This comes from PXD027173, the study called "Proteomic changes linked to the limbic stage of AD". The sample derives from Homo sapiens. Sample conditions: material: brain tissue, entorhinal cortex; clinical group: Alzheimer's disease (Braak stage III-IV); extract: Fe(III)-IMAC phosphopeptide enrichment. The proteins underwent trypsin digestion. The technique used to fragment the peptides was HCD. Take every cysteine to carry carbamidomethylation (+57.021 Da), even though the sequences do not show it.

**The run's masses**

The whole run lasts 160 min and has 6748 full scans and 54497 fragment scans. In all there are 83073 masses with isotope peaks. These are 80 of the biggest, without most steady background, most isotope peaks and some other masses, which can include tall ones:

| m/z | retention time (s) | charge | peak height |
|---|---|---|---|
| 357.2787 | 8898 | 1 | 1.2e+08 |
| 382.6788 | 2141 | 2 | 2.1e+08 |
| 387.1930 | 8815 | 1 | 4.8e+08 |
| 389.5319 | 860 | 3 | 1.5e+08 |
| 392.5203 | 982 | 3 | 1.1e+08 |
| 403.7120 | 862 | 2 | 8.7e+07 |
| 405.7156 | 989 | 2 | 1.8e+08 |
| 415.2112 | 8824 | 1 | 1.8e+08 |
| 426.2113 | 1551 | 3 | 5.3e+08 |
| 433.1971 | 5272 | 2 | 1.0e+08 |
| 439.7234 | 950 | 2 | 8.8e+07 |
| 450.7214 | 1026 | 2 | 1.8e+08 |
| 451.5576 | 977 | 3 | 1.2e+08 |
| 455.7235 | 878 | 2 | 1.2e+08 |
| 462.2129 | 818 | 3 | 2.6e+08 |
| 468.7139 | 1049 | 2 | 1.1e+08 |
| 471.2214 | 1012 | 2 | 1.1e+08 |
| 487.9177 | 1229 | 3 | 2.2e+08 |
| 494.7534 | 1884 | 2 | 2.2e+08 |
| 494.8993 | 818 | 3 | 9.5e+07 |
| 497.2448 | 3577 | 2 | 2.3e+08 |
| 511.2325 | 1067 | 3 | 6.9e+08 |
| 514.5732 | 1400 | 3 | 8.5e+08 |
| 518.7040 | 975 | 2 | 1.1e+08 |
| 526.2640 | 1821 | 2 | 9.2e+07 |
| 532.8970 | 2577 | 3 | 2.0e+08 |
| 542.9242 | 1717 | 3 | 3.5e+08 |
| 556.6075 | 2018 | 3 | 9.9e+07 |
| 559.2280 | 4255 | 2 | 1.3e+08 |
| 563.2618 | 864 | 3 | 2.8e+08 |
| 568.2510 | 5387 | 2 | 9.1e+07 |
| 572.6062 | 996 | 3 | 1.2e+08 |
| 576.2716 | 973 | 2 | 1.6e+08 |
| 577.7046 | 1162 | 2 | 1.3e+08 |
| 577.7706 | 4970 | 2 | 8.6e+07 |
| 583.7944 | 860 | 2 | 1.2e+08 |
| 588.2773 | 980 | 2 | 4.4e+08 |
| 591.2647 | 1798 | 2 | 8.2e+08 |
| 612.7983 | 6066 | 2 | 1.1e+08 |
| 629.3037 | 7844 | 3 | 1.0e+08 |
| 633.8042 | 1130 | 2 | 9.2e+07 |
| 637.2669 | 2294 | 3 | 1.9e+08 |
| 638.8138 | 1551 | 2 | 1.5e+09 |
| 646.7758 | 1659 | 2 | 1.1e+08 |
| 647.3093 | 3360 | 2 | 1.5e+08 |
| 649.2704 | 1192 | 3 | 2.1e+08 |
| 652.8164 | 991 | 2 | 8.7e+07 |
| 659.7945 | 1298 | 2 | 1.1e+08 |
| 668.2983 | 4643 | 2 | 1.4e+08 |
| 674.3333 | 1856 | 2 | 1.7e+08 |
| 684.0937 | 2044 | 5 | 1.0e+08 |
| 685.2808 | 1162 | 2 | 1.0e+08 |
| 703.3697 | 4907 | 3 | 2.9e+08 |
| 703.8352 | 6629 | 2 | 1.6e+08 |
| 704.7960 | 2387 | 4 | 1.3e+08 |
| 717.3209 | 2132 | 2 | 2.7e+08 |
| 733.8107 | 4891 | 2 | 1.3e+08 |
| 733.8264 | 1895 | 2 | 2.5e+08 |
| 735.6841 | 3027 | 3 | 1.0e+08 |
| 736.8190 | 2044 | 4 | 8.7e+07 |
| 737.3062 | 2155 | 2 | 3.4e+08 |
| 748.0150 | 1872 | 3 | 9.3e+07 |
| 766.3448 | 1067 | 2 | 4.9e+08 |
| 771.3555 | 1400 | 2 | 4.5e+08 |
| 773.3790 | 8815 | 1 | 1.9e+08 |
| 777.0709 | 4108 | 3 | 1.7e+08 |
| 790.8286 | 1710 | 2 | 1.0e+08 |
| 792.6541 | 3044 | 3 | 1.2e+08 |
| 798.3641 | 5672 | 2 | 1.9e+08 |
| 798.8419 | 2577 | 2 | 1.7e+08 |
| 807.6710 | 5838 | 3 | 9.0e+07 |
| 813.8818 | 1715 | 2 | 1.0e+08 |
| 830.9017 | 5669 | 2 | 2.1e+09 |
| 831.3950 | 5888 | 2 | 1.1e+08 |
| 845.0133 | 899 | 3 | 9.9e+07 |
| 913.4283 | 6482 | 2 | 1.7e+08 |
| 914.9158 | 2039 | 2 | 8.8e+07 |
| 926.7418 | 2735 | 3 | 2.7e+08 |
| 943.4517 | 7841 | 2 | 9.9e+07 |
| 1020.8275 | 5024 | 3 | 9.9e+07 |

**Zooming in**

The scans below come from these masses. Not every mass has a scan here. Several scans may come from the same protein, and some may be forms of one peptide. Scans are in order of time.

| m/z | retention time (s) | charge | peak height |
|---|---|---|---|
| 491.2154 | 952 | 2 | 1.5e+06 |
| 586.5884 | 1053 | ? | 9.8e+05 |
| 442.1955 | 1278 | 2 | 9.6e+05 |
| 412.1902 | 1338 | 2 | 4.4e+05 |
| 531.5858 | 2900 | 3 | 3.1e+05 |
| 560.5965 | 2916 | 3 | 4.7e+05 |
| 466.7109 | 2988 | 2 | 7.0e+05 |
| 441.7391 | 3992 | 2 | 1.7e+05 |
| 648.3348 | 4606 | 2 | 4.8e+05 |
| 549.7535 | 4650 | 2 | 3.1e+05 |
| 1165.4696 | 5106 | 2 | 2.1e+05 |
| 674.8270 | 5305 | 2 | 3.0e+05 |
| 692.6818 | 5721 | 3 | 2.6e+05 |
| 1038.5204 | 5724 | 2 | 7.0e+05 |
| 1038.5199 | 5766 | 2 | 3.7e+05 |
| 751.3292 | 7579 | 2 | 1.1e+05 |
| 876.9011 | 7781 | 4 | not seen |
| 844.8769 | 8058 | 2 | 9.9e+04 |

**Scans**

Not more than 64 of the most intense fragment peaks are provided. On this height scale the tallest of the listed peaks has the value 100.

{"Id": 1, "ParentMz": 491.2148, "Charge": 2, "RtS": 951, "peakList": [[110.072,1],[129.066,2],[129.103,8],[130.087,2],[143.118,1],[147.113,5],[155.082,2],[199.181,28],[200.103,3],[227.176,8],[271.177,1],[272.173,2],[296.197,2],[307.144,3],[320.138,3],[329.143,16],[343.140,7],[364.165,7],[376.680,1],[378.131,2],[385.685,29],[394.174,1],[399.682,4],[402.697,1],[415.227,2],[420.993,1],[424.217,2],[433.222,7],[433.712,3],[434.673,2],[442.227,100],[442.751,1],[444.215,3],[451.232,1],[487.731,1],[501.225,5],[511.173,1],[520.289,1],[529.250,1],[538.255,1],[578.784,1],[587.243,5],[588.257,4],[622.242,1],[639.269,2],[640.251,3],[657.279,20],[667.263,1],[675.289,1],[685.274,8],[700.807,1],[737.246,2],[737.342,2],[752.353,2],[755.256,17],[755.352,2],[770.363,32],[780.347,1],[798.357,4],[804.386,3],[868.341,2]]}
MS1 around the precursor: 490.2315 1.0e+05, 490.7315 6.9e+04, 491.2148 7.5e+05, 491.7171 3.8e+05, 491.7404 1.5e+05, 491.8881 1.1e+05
Ion assignments:
y1 +K	147.113
y2 +C	307.144
y3 +G	364.165
y4 +H	501.225
y5 +S	588.257
y6 +S[+79.9663]	755.256
y6²⁺	378.131
y7 +I	868.341
y7²⁺	434.673
b2 +II	227.176
b3 +S[+79.9663]	394.174
b6 +SHG	675.289
y1-H2O	129.103
y1-NH3	130.087
y6-H2O	737.246
y7-H3PO4	770.363
y7-H3PO4²⁺	385.685
b3-H3PO4	296.197
b5-H3PO4	520.289
b6-H2O	657.279
b6-H2O²⁺	329.143
b7-H3PO4	737.342
a2	199.181
precursor-H3PO4²⁺	442.227
imm(H)	110.072
Rank 1: IIS[+79.9663]SHGCK
Conf.: secure

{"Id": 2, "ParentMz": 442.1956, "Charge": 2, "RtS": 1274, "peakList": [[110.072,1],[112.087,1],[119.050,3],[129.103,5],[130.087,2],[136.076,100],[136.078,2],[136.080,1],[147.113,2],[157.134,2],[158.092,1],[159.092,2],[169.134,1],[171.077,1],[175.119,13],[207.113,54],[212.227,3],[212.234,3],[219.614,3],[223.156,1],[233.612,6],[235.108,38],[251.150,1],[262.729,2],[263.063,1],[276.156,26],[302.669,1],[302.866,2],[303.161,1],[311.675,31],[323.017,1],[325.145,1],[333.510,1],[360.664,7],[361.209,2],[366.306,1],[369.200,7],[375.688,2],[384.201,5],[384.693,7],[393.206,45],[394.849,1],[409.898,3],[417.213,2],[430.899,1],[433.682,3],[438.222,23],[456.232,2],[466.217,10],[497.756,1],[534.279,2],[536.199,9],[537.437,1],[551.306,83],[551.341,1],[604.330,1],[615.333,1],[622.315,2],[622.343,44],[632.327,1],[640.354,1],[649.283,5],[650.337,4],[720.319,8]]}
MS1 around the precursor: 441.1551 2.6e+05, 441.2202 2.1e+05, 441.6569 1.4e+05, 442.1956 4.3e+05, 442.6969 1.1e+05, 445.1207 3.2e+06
Ion assignments:
y1 +R	175.119
y3 +GH	369.200
y4 +S[+79.9663]	536.199
y5 +L	649.283
y5²⁺	325.145
y6 +A	720.319
y6²⁺	360.664
b2 +YA	235.108
y1-NH3	158.092
y4-H3PO4	438.222
y4-H3PO4²⁺	219.614
y5-H3PO4	551.306
y5-H3PO4²⁺	276.156
y6-H3PO4	622.343
y6-H3PO4²⁺	311.675
b4-H3PO4	417.213
a2	207.113
precursor-H3PO4²⁺	393.206
precursor-NH3²⁺	433.682
imm(H)	110.072
imm(R-NH3)	112.087
imm(Y)	136.076
Rank 1: YALS[+79.9663]GHR
Conf.: secure

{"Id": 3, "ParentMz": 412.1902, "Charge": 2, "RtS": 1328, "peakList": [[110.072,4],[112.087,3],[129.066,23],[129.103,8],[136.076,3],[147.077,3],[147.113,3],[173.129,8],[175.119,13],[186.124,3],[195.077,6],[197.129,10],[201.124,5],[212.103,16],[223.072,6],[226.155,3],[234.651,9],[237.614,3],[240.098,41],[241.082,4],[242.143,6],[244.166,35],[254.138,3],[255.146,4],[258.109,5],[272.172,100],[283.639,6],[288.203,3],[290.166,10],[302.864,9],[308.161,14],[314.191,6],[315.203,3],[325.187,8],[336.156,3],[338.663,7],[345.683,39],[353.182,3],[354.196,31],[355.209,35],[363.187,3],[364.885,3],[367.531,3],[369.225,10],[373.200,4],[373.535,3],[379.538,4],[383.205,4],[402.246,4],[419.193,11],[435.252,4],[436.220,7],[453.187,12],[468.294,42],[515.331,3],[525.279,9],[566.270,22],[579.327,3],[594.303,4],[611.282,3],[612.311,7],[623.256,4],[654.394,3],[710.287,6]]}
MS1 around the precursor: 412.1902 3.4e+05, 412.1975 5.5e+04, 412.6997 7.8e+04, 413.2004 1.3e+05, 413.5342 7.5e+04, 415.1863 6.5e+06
Ion assignments:
y1 +R	175.119
y2 +P	272.172
y3 +P	369.225
y5 +S[+79.9663]S	623.256
y6 +S	710.287
b2 +LS	201.124
y2-NH3	255.146
y5-H3PO4	525.279
y6-H3PO4	612.311
a2	173.129
imm(R-NH3)	112.087
Rank 1: LSS[+79.9663]SPPR
Conf.: favoured
Could also be: LSSS[+79.9663]PPR [outside chance]

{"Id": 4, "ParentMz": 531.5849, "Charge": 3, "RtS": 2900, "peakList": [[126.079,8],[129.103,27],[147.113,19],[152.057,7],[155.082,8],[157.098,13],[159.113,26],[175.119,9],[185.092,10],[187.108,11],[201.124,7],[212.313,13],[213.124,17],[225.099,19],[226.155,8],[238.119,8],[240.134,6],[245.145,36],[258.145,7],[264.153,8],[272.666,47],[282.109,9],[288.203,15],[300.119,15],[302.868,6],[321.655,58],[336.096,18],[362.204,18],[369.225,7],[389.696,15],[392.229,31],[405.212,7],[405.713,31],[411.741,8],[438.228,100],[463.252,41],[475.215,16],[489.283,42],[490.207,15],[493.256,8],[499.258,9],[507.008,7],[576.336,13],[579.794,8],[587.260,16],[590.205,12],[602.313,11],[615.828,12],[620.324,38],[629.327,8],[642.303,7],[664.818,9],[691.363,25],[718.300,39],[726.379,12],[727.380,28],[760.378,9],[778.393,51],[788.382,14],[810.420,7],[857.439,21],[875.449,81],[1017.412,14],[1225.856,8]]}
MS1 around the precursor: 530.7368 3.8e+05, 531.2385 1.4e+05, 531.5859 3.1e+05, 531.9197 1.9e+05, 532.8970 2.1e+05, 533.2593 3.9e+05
Ion assignments:
y1 +K	147.113
y3 +SQ	362.204
y4 +T	463.252
y5 +I	576.336
y6 +D	691.363
y7 +S	778.393
y8 +P	875.449
y8²⁺	438.228
b2 +KP	226.155
b4 +PS[+79.9663]	490.207
b5 +P	587.260
b6 +M	718.300
b9 +PSD	1017.412
y1-H2O	129.103
y2-NH3	258.145
y7-H2O	760.378
y8-H2O	857.439
b4-H3PO4	392.229
b5-H3PO4	489.283
b5-H3PO4²⁺	245.145
b6-H3PO4	620.324
internal PS-CO	157.098
internal PS	185.092
internal PSD-H2O	282.109
internal PSD	300.119
internal PPS[+79.9663]PM	590.205
Rank 1: KPPS[+79.9663]PMPSDITSQK
Conf.: secure

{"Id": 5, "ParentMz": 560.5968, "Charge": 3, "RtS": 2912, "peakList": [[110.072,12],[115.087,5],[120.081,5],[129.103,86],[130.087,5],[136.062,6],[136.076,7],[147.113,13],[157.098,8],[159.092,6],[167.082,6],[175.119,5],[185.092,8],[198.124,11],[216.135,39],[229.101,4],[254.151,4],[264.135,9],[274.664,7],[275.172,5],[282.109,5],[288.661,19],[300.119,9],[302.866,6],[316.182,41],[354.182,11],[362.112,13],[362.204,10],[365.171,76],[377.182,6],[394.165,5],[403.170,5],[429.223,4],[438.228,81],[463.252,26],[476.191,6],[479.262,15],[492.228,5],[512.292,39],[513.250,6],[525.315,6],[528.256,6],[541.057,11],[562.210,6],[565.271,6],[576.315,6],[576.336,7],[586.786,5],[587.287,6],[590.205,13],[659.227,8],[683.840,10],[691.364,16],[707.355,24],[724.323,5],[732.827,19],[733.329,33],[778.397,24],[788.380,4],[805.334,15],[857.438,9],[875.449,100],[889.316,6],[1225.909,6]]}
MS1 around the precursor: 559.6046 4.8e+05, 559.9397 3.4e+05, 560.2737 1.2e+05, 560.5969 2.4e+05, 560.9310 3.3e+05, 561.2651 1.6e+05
Compared with scan 4, this peptide measures about 87.04 Da heavier. Shared peaks include that scan's y1, y3, y4, y5, y6, y7, y8 and y8²⁺. Moved by the same mass: scan 4's b6 to 805.334 (b7 here).
Ion assignments:
y1 +K	147.113
y2 +Q	275.172
y3 +S	362.204
y4 +T	463.252
y5 +I	576.336
y6 +D	691.364
y7 +S	778.397
y8 +P	875.449
y8²⁺	438.228
y13²⁺	732.827
b2 +SK	216.135
b3²⁺ +P	157.098
b7	805.334
b7²⁺	403.170
y1-H2O	129.103
y1-NH3	130.087
y8-H2O	857.438
y8-H2O²⁺	429.223
y11-H3PO4²⁺	586.786
y13-H3PO4²⁺	683.840
b2-H2O	198.124
b5-H3PO4	479.262
b6-H3PO4	576.315
b6-H3PO4²⁺	288.661
b7-H3PO4	707.355
b7-H3PO4²⁺	354.182
b7-H2O²⁺	394.165
internal PS-H2O	167.082
internal PS	185.092
internal PM	229.101
internal PSD-H2O	282.109
internal PSD	300.119
internal PPS[+79.9663]	362.112
internal PPS[+79.9663]PM	590.205
y11-H3PO4²⁺ M+1	587.287
y13²⁺ M+1	733.329
Rank 1: SKPPS[+79.9663]PMPSDITSQK
Conf.: secure

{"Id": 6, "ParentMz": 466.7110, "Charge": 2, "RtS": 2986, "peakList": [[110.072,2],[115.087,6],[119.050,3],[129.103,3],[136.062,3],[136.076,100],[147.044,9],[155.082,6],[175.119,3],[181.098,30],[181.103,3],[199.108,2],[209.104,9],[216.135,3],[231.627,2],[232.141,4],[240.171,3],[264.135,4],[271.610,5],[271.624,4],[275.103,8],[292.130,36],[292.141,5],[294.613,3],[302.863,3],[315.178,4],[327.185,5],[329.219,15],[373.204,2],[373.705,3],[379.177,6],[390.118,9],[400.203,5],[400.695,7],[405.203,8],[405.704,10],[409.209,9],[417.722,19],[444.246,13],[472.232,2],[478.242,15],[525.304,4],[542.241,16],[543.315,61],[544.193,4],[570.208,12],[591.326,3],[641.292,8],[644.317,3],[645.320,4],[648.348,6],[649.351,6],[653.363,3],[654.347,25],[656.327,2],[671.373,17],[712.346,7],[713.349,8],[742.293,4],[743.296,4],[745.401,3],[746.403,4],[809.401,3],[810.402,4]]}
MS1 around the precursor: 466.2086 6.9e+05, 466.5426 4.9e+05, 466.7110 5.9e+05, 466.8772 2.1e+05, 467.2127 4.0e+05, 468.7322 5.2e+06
Ion assignments:
y4²⁺	271.610
y5 +V	641.292
b2 +YQ	292.130
y1-H2O	129.103
y2-H3PO4	216.135
y3-H3PO4	329.219
y4-H3PO4	444.246
y5-H3PO4	543.315
y6-H3PO4	671.373
b2-NH3	275.103
a2	264.135
precursor-H3PO4²⁺	417.722
imm(Y)	136.076
Rank 1: YQVDLS[+79.9663]K
Conf.: secure

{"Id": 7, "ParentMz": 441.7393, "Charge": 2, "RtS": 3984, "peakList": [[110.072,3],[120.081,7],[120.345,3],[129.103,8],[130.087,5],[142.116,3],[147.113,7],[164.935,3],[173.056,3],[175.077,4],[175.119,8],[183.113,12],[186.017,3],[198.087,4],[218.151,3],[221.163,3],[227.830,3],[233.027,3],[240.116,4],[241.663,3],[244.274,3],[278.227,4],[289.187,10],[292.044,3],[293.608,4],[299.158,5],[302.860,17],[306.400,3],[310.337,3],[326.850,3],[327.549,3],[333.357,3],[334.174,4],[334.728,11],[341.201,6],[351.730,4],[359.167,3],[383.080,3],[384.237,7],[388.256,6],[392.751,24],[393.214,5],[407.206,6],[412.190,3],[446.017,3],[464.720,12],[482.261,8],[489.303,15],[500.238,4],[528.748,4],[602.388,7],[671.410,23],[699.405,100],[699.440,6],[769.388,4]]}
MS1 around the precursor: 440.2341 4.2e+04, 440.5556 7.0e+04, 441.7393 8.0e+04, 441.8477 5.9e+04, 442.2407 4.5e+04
Ion assignments:
y1 +K	147.113
y2 +A	218.151
y3 +A	289.187
y4 +V	388.256
y5 +T	489.303
y6 +L	602.388
y7 +S[+79.9663]	769.388
y1-H2O	129.103
y1-NH3	130.087
y7-H3PO4	671.410
b2-H3PO4	183.113
precursor-H3PO4²⁺	392.751
Rank 1: IS[+79.9663]LTVAAK
Conf.: secure

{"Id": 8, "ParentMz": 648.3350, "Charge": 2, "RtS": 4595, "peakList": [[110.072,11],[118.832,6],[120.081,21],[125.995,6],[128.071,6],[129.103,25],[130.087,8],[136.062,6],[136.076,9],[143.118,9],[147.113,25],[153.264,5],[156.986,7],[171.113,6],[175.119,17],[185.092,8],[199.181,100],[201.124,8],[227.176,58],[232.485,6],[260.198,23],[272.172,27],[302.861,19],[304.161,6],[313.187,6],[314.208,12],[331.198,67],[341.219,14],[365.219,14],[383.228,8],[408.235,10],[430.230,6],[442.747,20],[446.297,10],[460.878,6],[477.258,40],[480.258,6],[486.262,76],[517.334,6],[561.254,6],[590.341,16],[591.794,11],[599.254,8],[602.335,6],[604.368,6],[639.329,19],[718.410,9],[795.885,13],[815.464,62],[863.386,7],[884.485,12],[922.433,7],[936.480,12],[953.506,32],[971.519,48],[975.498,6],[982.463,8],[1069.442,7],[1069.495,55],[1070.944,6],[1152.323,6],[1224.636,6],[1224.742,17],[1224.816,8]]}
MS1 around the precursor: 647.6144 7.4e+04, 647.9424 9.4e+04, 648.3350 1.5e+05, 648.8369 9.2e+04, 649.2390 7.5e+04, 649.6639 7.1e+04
Ion assignments:
y1 +K	147.113
y2 +L	260.198
y4 +SV	446.297
y5 +A	517.334
y6 +S	604.368
y7 +N	718.410
y8 +P	815.464
y8²⁺	408.235
y9 +S[+79.9663]	982.463
y10 +S	1069.495
y11²⁺ +L	591.794
b2 +LL	227.176
b3 +S	314.208
y1-H2O	129.103
y1-NH3	130.087
y9-H3PO4	884.485
y9-H3PO4²⁺	442.747
y10-H3PO4	971.519
y10-H3PO4²⁺	486.262
b4-H3PO4	383.228
a2	199.181
precursor-H2O²⁺	639.329
internal LS	201.124
Rank 1: LLSS[+79.9663]PNSASVLK
Conf.: secure

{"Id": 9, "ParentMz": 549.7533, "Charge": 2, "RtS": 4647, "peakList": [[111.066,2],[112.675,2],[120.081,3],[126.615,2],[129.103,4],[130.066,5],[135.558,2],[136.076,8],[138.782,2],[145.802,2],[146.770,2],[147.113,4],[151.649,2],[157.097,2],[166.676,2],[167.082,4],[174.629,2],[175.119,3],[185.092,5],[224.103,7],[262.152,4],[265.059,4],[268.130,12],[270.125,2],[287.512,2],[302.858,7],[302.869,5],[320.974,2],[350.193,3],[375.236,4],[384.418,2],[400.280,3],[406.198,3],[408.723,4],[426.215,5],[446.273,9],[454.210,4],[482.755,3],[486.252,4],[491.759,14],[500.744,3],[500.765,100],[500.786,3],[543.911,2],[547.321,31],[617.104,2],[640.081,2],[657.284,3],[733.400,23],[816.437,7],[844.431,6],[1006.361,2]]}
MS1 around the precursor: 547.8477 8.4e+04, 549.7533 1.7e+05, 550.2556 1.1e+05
Ion assignments:
y1 +R	175.119
y2 +S	262.152
y3 +L	375.236
y4 +A	446.273
y5 +T	547.321
y6 +W	733.400
b2 +SP	185.092
y7-H3PO4	816.437
y7-H3PO4²⁺	408.723
b2-H2O	167.082
b3-H3PO4	268.130
b4-H3PO4	454.210
a2	157.097
precursor-H3PO4²⁺	500.765
Rank 1: SPT[+79.9663]WTALSR
Conf.: favoured
Could also be: S[+79.9663]PTWTALSR [outside chance]

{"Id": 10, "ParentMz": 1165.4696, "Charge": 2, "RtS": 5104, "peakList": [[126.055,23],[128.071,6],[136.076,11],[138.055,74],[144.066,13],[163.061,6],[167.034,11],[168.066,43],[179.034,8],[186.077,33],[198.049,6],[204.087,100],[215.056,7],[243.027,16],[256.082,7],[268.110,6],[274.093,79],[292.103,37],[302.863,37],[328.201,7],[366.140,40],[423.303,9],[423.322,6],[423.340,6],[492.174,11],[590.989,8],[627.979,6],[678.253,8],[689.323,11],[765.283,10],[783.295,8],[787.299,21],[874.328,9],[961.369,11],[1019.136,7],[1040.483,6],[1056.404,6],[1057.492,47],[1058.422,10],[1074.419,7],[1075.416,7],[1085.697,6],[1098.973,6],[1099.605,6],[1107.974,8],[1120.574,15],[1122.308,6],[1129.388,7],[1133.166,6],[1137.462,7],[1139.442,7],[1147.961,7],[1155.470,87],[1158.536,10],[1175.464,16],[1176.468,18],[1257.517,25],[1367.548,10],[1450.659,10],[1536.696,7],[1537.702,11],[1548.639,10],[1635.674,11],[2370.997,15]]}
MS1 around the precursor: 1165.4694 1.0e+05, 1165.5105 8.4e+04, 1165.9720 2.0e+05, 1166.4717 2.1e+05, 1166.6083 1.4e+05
Ion assignments:
y7	787.299
y8 +S	874.328
y9 +S	961.369
y10 +P	1058.422
y11 +P	1155.470
b7	783.295
b9 +YQ	1074.419
b10 +T	1175.464
y7-H3PO4	689.323
y11-H3PO4	1057.492
y11-H2O	1137.462
y12-H3PO4	1158.536
y13-NH3	1367.548
y15-H3PO4	1536.696
b5-H2O	492.174
b6-H2O	678.253
b7-H2O	765.283
b9-H2O	1056.404
imm(Y)	136.076
b9 M+1	1075.416
b10 M+1	1176.468
y15-H3PO4 M+1	1537.702
Rank 1: GSDYSWSYQTPPSSPSSSSS[+79.9663]R
Conf.: outside chance
Could also be: GSDYSWSYQTPPSSPSSSS[+79.9663]SR [outside chance]; GSDYSWSYQTPPSSPSSS[+79.9663]SSR [outside chance]; GSDYSWSYQTPPSSPSS[+79.9663]SSSR [outside chance]

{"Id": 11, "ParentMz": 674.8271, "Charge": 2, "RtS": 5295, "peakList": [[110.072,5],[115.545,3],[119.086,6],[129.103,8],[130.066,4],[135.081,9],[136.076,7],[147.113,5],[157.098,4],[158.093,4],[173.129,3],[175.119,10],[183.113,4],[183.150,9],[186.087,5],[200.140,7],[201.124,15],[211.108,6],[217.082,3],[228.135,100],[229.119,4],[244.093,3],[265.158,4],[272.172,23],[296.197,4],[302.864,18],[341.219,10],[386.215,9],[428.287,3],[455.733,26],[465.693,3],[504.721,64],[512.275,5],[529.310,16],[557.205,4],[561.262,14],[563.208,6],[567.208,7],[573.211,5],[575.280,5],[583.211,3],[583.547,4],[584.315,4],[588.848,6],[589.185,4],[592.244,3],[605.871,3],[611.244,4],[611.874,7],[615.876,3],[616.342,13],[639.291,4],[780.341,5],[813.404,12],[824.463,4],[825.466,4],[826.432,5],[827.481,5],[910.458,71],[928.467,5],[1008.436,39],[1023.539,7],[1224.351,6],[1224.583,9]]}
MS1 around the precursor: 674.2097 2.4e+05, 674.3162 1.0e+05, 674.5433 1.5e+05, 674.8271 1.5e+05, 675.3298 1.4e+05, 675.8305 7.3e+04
Ion assignments:
y1 +R	175.119
y2 +P	272.172
y3 +N	386.215
y6 +S[+79.9663]QV	780.341
y8 +PM	1008.436
y8²⁺	504.721
y9²⁺ +I	561.262
b2 +LN	228.135
b3 +I	341.219
y1-NH3	158.093
y7-H3PO4	813.404
y8-H3PO4	910.458
y8-H3PO4²⁺	455.733
y9-H3PO4	1023.539
y9-H3PO4²⁺	512.275
b2-NH3	211.108
a2	200.140
Rank 1: LNIPMS[+79.9663]QVNPR
Conf.: secure

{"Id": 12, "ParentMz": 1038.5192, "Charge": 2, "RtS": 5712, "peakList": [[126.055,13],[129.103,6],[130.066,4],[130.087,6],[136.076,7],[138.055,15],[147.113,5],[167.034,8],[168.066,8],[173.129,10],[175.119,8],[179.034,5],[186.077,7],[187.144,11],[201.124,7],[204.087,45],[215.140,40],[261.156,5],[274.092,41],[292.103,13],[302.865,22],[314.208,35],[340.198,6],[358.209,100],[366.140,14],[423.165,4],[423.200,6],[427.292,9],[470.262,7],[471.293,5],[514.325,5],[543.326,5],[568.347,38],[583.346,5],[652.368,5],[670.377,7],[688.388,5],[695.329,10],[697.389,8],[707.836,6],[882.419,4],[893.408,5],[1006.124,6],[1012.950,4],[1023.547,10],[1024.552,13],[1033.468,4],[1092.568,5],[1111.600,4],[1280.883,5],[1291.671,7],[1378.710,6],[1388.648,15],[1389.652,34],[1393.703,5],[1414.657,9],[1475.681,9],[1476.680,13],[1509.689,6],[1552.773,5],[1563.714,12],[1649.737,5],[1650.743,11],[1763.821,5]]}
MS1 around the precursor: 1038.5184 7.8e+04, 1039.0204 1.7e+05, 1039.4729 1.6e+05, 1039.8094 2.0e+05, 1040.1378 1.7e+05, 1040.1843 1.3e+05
Ion assignments:
y1 +K	147.113
y3 +GG	261.156
y4 +P	358.209
y5 +L	471.293
y6 +P	568.347
y7 +E	697.389
y10 +PTQ	1023.547
y13 +PTS[+79.9663]	1388.648
y14 +S	1475.681
y16 +SS	1649.737
b2 +TL	215.140
b3 +V	314.208
b4 +L	427.292
b5 +S	514.325
b7 +SS	688.388
y1-H2O	129.103
y1-NH3	130.087
y4-H2O	340.198
y11-H3PO4	1092.568
b6-H2O	583.346
b7-H2O	670.377
a2	187.144
internal LS-CO	173.129
internal LS	201.124
y10 M+1	1024.552
y14 M+1	1476.680
Rank 1: TLVLSSSPTS[+79.9663]PTQEPLPGGK
Conf.: probable

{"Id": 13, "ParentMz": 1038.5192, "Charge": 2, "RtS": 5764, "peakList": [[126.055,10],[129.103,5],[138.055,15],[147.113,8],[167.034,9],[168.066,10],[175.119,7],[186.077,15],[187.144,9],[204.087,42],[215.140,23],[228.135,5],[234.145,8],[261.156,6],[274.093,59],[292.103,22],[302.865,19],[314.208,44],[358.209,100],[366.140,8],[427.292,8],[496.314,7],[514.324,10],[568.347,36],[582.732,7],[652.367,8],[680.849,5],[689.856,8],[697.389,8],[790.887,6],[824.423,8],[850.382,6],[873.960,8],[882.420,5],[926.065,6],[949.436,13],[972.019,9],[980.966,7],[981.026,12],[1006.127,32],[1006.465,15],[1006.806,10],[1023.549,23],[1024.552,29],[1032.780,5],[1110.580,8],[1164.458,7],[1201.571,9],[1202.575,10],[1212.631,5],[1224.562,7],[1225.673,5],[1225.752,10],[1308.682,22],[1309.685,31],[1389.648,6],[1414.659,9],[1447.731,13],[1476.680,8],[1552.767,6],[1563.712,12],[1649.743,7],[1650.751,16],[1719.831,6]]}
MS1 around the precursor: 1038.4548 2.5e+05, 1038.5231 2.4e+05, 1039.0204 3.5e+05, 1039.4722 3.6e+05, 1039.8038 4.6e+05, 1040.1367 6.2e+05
The same precursor as scan 12. A modification may sit on another residue here, which would move the fragments between the two sites. Recurring here: that scan's b5, y1, y3, y4, y6, y7, y10 and y16.
Ion assignments:
y1 +K	147.113
y3 +GG	261.156
y4 +P	358.209
y6 +PL	568.347
y7 +E	697.389
y10 +PTQ	1023.549
y11 +S	1110.580
y13 +PT	1308.682
y16 +SSS[+79.9663]	1649.743
b2 +TL	215.140
b3 +V	314.208
b4 +L	427.292
b5 +S	514.324
y1-H2O	129.103
b5-H2O	496.314
a2	187.144
y10 M+1	1024.552
y13 M+1	1309.685
Rank 1: TLVLSSS[+79.9663]PTSPTQEPLPGGK
Conf.: probable
Could also be: TLVLSS[+79.9663]SPTSPTQEPLPGGK [outside chance]

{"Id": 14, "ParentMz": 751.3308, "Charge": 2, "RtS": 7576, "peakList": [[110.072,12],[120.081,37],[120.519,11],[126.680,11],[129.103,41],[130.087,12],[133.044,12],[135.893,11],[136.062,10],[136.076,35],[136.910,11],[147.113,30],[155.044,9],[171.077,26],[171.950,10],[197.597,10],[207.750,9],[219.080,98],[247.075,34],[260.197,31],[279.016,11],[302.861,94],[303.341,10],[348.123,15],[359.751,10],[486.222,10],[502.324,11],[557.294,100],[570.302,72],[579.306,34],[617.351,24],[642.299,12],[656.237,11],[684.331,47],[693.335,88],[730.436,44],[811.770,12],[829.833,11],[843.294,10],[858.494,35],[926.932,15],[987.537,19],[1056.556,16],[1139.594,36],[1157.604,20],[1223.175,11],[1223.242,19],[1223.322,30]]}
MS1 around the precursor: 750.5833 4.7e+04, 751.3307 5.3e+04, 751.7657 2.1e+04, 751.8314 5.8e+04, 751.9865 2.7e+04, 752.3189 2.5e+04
Ion assignments:
y1 +K	147.113
y2 +L	260.197
y4 +EI	502.324
y5 +D	617.351
y6 +L	730.436
y7 +Q	858.494
y8 +E	987.537
b2 +DM	247.075
b3 +T	348.123
y1-H2O	129.103
y1-NH3	130.087
y9-H3PO4	1056.556
y10-H3PO4	1157.604
y10-H3PO4²⁺	579.306
a2	219.080
internal EQLD	486.222
Rank 1: DMTS[+79.9663]EQLDEILK
Conf.: secure

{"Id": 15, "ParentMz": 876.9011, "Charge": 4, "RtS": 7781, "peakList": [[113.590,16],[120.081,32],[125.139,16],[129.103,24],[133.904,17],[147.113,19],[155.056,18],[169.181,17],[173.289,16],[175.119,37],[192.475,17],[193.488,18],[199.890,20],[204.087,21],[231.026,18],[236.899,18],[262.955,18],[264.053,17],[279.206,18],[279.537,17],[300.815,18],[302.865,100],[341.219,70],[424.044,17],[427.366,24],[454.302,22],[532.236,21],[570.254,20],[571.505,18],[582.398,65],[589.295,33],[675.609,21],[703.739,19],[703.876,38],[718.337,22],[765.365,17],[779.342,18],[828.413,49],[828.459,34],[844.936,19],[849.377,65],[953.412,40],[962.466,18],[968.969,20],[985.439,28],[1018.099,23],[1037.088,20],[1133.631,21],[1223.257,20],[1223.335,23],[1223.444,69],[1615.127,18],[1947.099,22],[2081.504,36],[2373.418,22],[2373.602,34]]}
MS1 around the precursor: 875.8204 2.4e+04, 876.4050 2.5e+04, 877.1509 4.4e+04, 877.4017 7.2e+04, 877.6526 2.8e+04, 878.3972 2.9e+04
Ion assignments:
y1 +R	175.119
y5	589.295
y6 +E	718.337
y7 +M	849.377
b6	582.398
b13	1133.631
Rank 1: KLGGLLPPGGEGGPEATVVS[+79.9663]DEDEAAEMEDEAVR
Conf.: outside chance
Could also be: KLGGLLPPGGEGGPEAT[+79.9663]VVSDEDEAAEMEDEAVR [outside chance]

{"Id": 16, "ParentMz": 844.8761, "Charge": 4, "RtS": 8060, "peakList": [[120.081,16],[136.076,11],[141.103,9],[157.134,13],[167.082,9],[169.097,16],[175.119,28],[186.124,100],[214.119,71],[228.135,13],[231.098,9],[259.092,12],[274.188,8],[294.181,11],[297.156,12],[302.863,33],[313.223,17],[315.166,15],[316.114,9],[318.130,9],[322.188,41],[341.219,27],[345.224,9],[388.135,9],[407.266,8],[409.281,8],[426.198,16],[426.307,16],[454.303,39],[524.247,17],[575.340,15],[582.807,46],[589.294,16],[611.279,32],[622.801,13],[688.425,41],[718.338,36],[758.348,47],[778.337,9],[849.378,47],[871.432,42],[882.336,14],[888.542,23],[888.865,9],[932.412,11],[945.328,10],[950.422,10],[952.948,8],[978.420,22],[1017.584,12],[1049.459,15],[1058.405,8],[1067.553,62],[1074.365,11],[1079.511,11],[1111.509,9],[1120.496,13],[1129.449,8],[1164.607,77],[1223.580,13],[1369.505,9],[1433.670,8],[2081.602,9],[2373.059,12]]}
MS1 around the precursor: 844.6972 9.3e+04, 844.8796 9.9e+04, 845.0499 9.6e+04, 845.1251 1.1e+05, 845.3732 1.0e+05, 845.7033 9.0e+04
Ion assignments:
y1 +R	175.119
y2 +V	274.188
y3 +A	345.224
y5 +DE	589.294
y6 +E	718.338
y7 +M	849.378
y8 +E	978.420
y9 +A	1049.459
y10 +A	1120.496
b3 +LGG	228.135
b4 +L	341.219
b5 +L	454.303
y16-H3PO4²⁺	888.865
y20-NH3²⁺	1129.449
a4	313.223
a5	426.307
internal DEA	316.114
Rank 1: LGGLLPPGGEGGPEATVVS[+79.9663]DEDEAAEMEDEAVR
Conf.: favoured
Could also be: LGGLLPPGGEGGPEAT[+79.9663]VVSDEDEAAEMEDEAVR [outside chance]

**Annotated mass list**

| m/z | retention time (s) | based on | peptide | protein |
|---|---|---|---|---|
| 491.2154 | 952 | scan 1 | IIS[+79.9663]SHGCK | ATP1A2 |
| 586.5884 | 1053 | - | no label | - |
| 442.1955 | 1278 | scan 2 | YALS[+79.9663]GHR | PAFAH1B1 |
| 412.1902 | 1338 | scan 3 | LSS[+79.9663]SPPR (site uncertain) | USP20 (or a close relative) |
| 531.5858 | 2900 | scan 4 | KPPS[+79.9663]PMPSDITSQK | MTSS2 |
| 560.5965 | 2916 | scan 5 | SKPPS[+79.9663]PMPSDITSQK | MTSS2 |
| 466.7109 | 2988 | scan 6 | YQVDLS[+79.9663]K | ATP1A2 |
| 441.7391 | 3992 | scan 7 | IS[+79.9663]LTVAAK | RETREG1 |
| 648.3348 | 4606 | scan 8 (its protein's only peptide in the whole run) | LLSS[+79.9663]PNSASVLK | NPAS3 (rests on one peptide) |
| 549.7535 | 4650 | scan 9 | SPT[+79.9663]WTALSR (site uncertain) | ATP1A2 |
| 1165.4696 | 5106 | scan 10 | GSDYSWSYQTPPSSPSSSSS[+79.9663]R (only a guess) | MTSS2, if the peptide is right |
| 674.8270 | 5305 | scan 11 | LNIPMS[+79.9663]QVNPR | ATP1A2 |
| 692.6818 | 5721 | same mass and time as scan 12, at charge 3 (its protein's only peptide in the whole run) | TLVLSSSPTS[+79.9663]PTQEPLPGGK | RAB3IP (rests on one peptide) |
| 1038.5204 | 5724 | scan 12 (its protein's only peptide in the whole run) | TLVLSSSPTS[+79.9663]PTQEPLPGGK | RAB3IP (rests on one peptide) |
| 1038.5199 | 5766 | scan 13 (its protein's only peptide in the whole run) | TLVLSSS[+79.9663]PTSPTQEPLPGGK (site uncertain) | RAB3IP (rests on one peptide) |
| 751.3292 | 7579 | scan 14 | DMTS[+79.9663]EQLDEILK | ATP1A2 |
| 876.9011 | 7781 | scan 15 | KLGGLLPPGGEGGPEATVVS[+79.9663]DEDEAAEMEDEAVR (only a guess) | PLCD1, if the peptide is right |
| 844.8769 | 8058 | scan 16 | LGGLLPPGGEGGPEATVVS[+79.9663]DEDEAAEMEDEAVR (site uncertain) | PLCD1 |

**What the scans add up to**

- Scans 1, 6, 9, 11 and 14: 5 peptides of Sodium/potassium-transporting ATPase subunit alpha-2 (ATP1A2, P50993). These scans cover residues 53-59, 203-210, 413-421, 645-655 and 669-680 of its 1020 residues.
- Scans 4 and 5: 2 peptides of Protein MTSS 2 (MTSS2, Q765P7). These scans cover residues 338-352 of its 747 residues. Scan 10 may belong here too.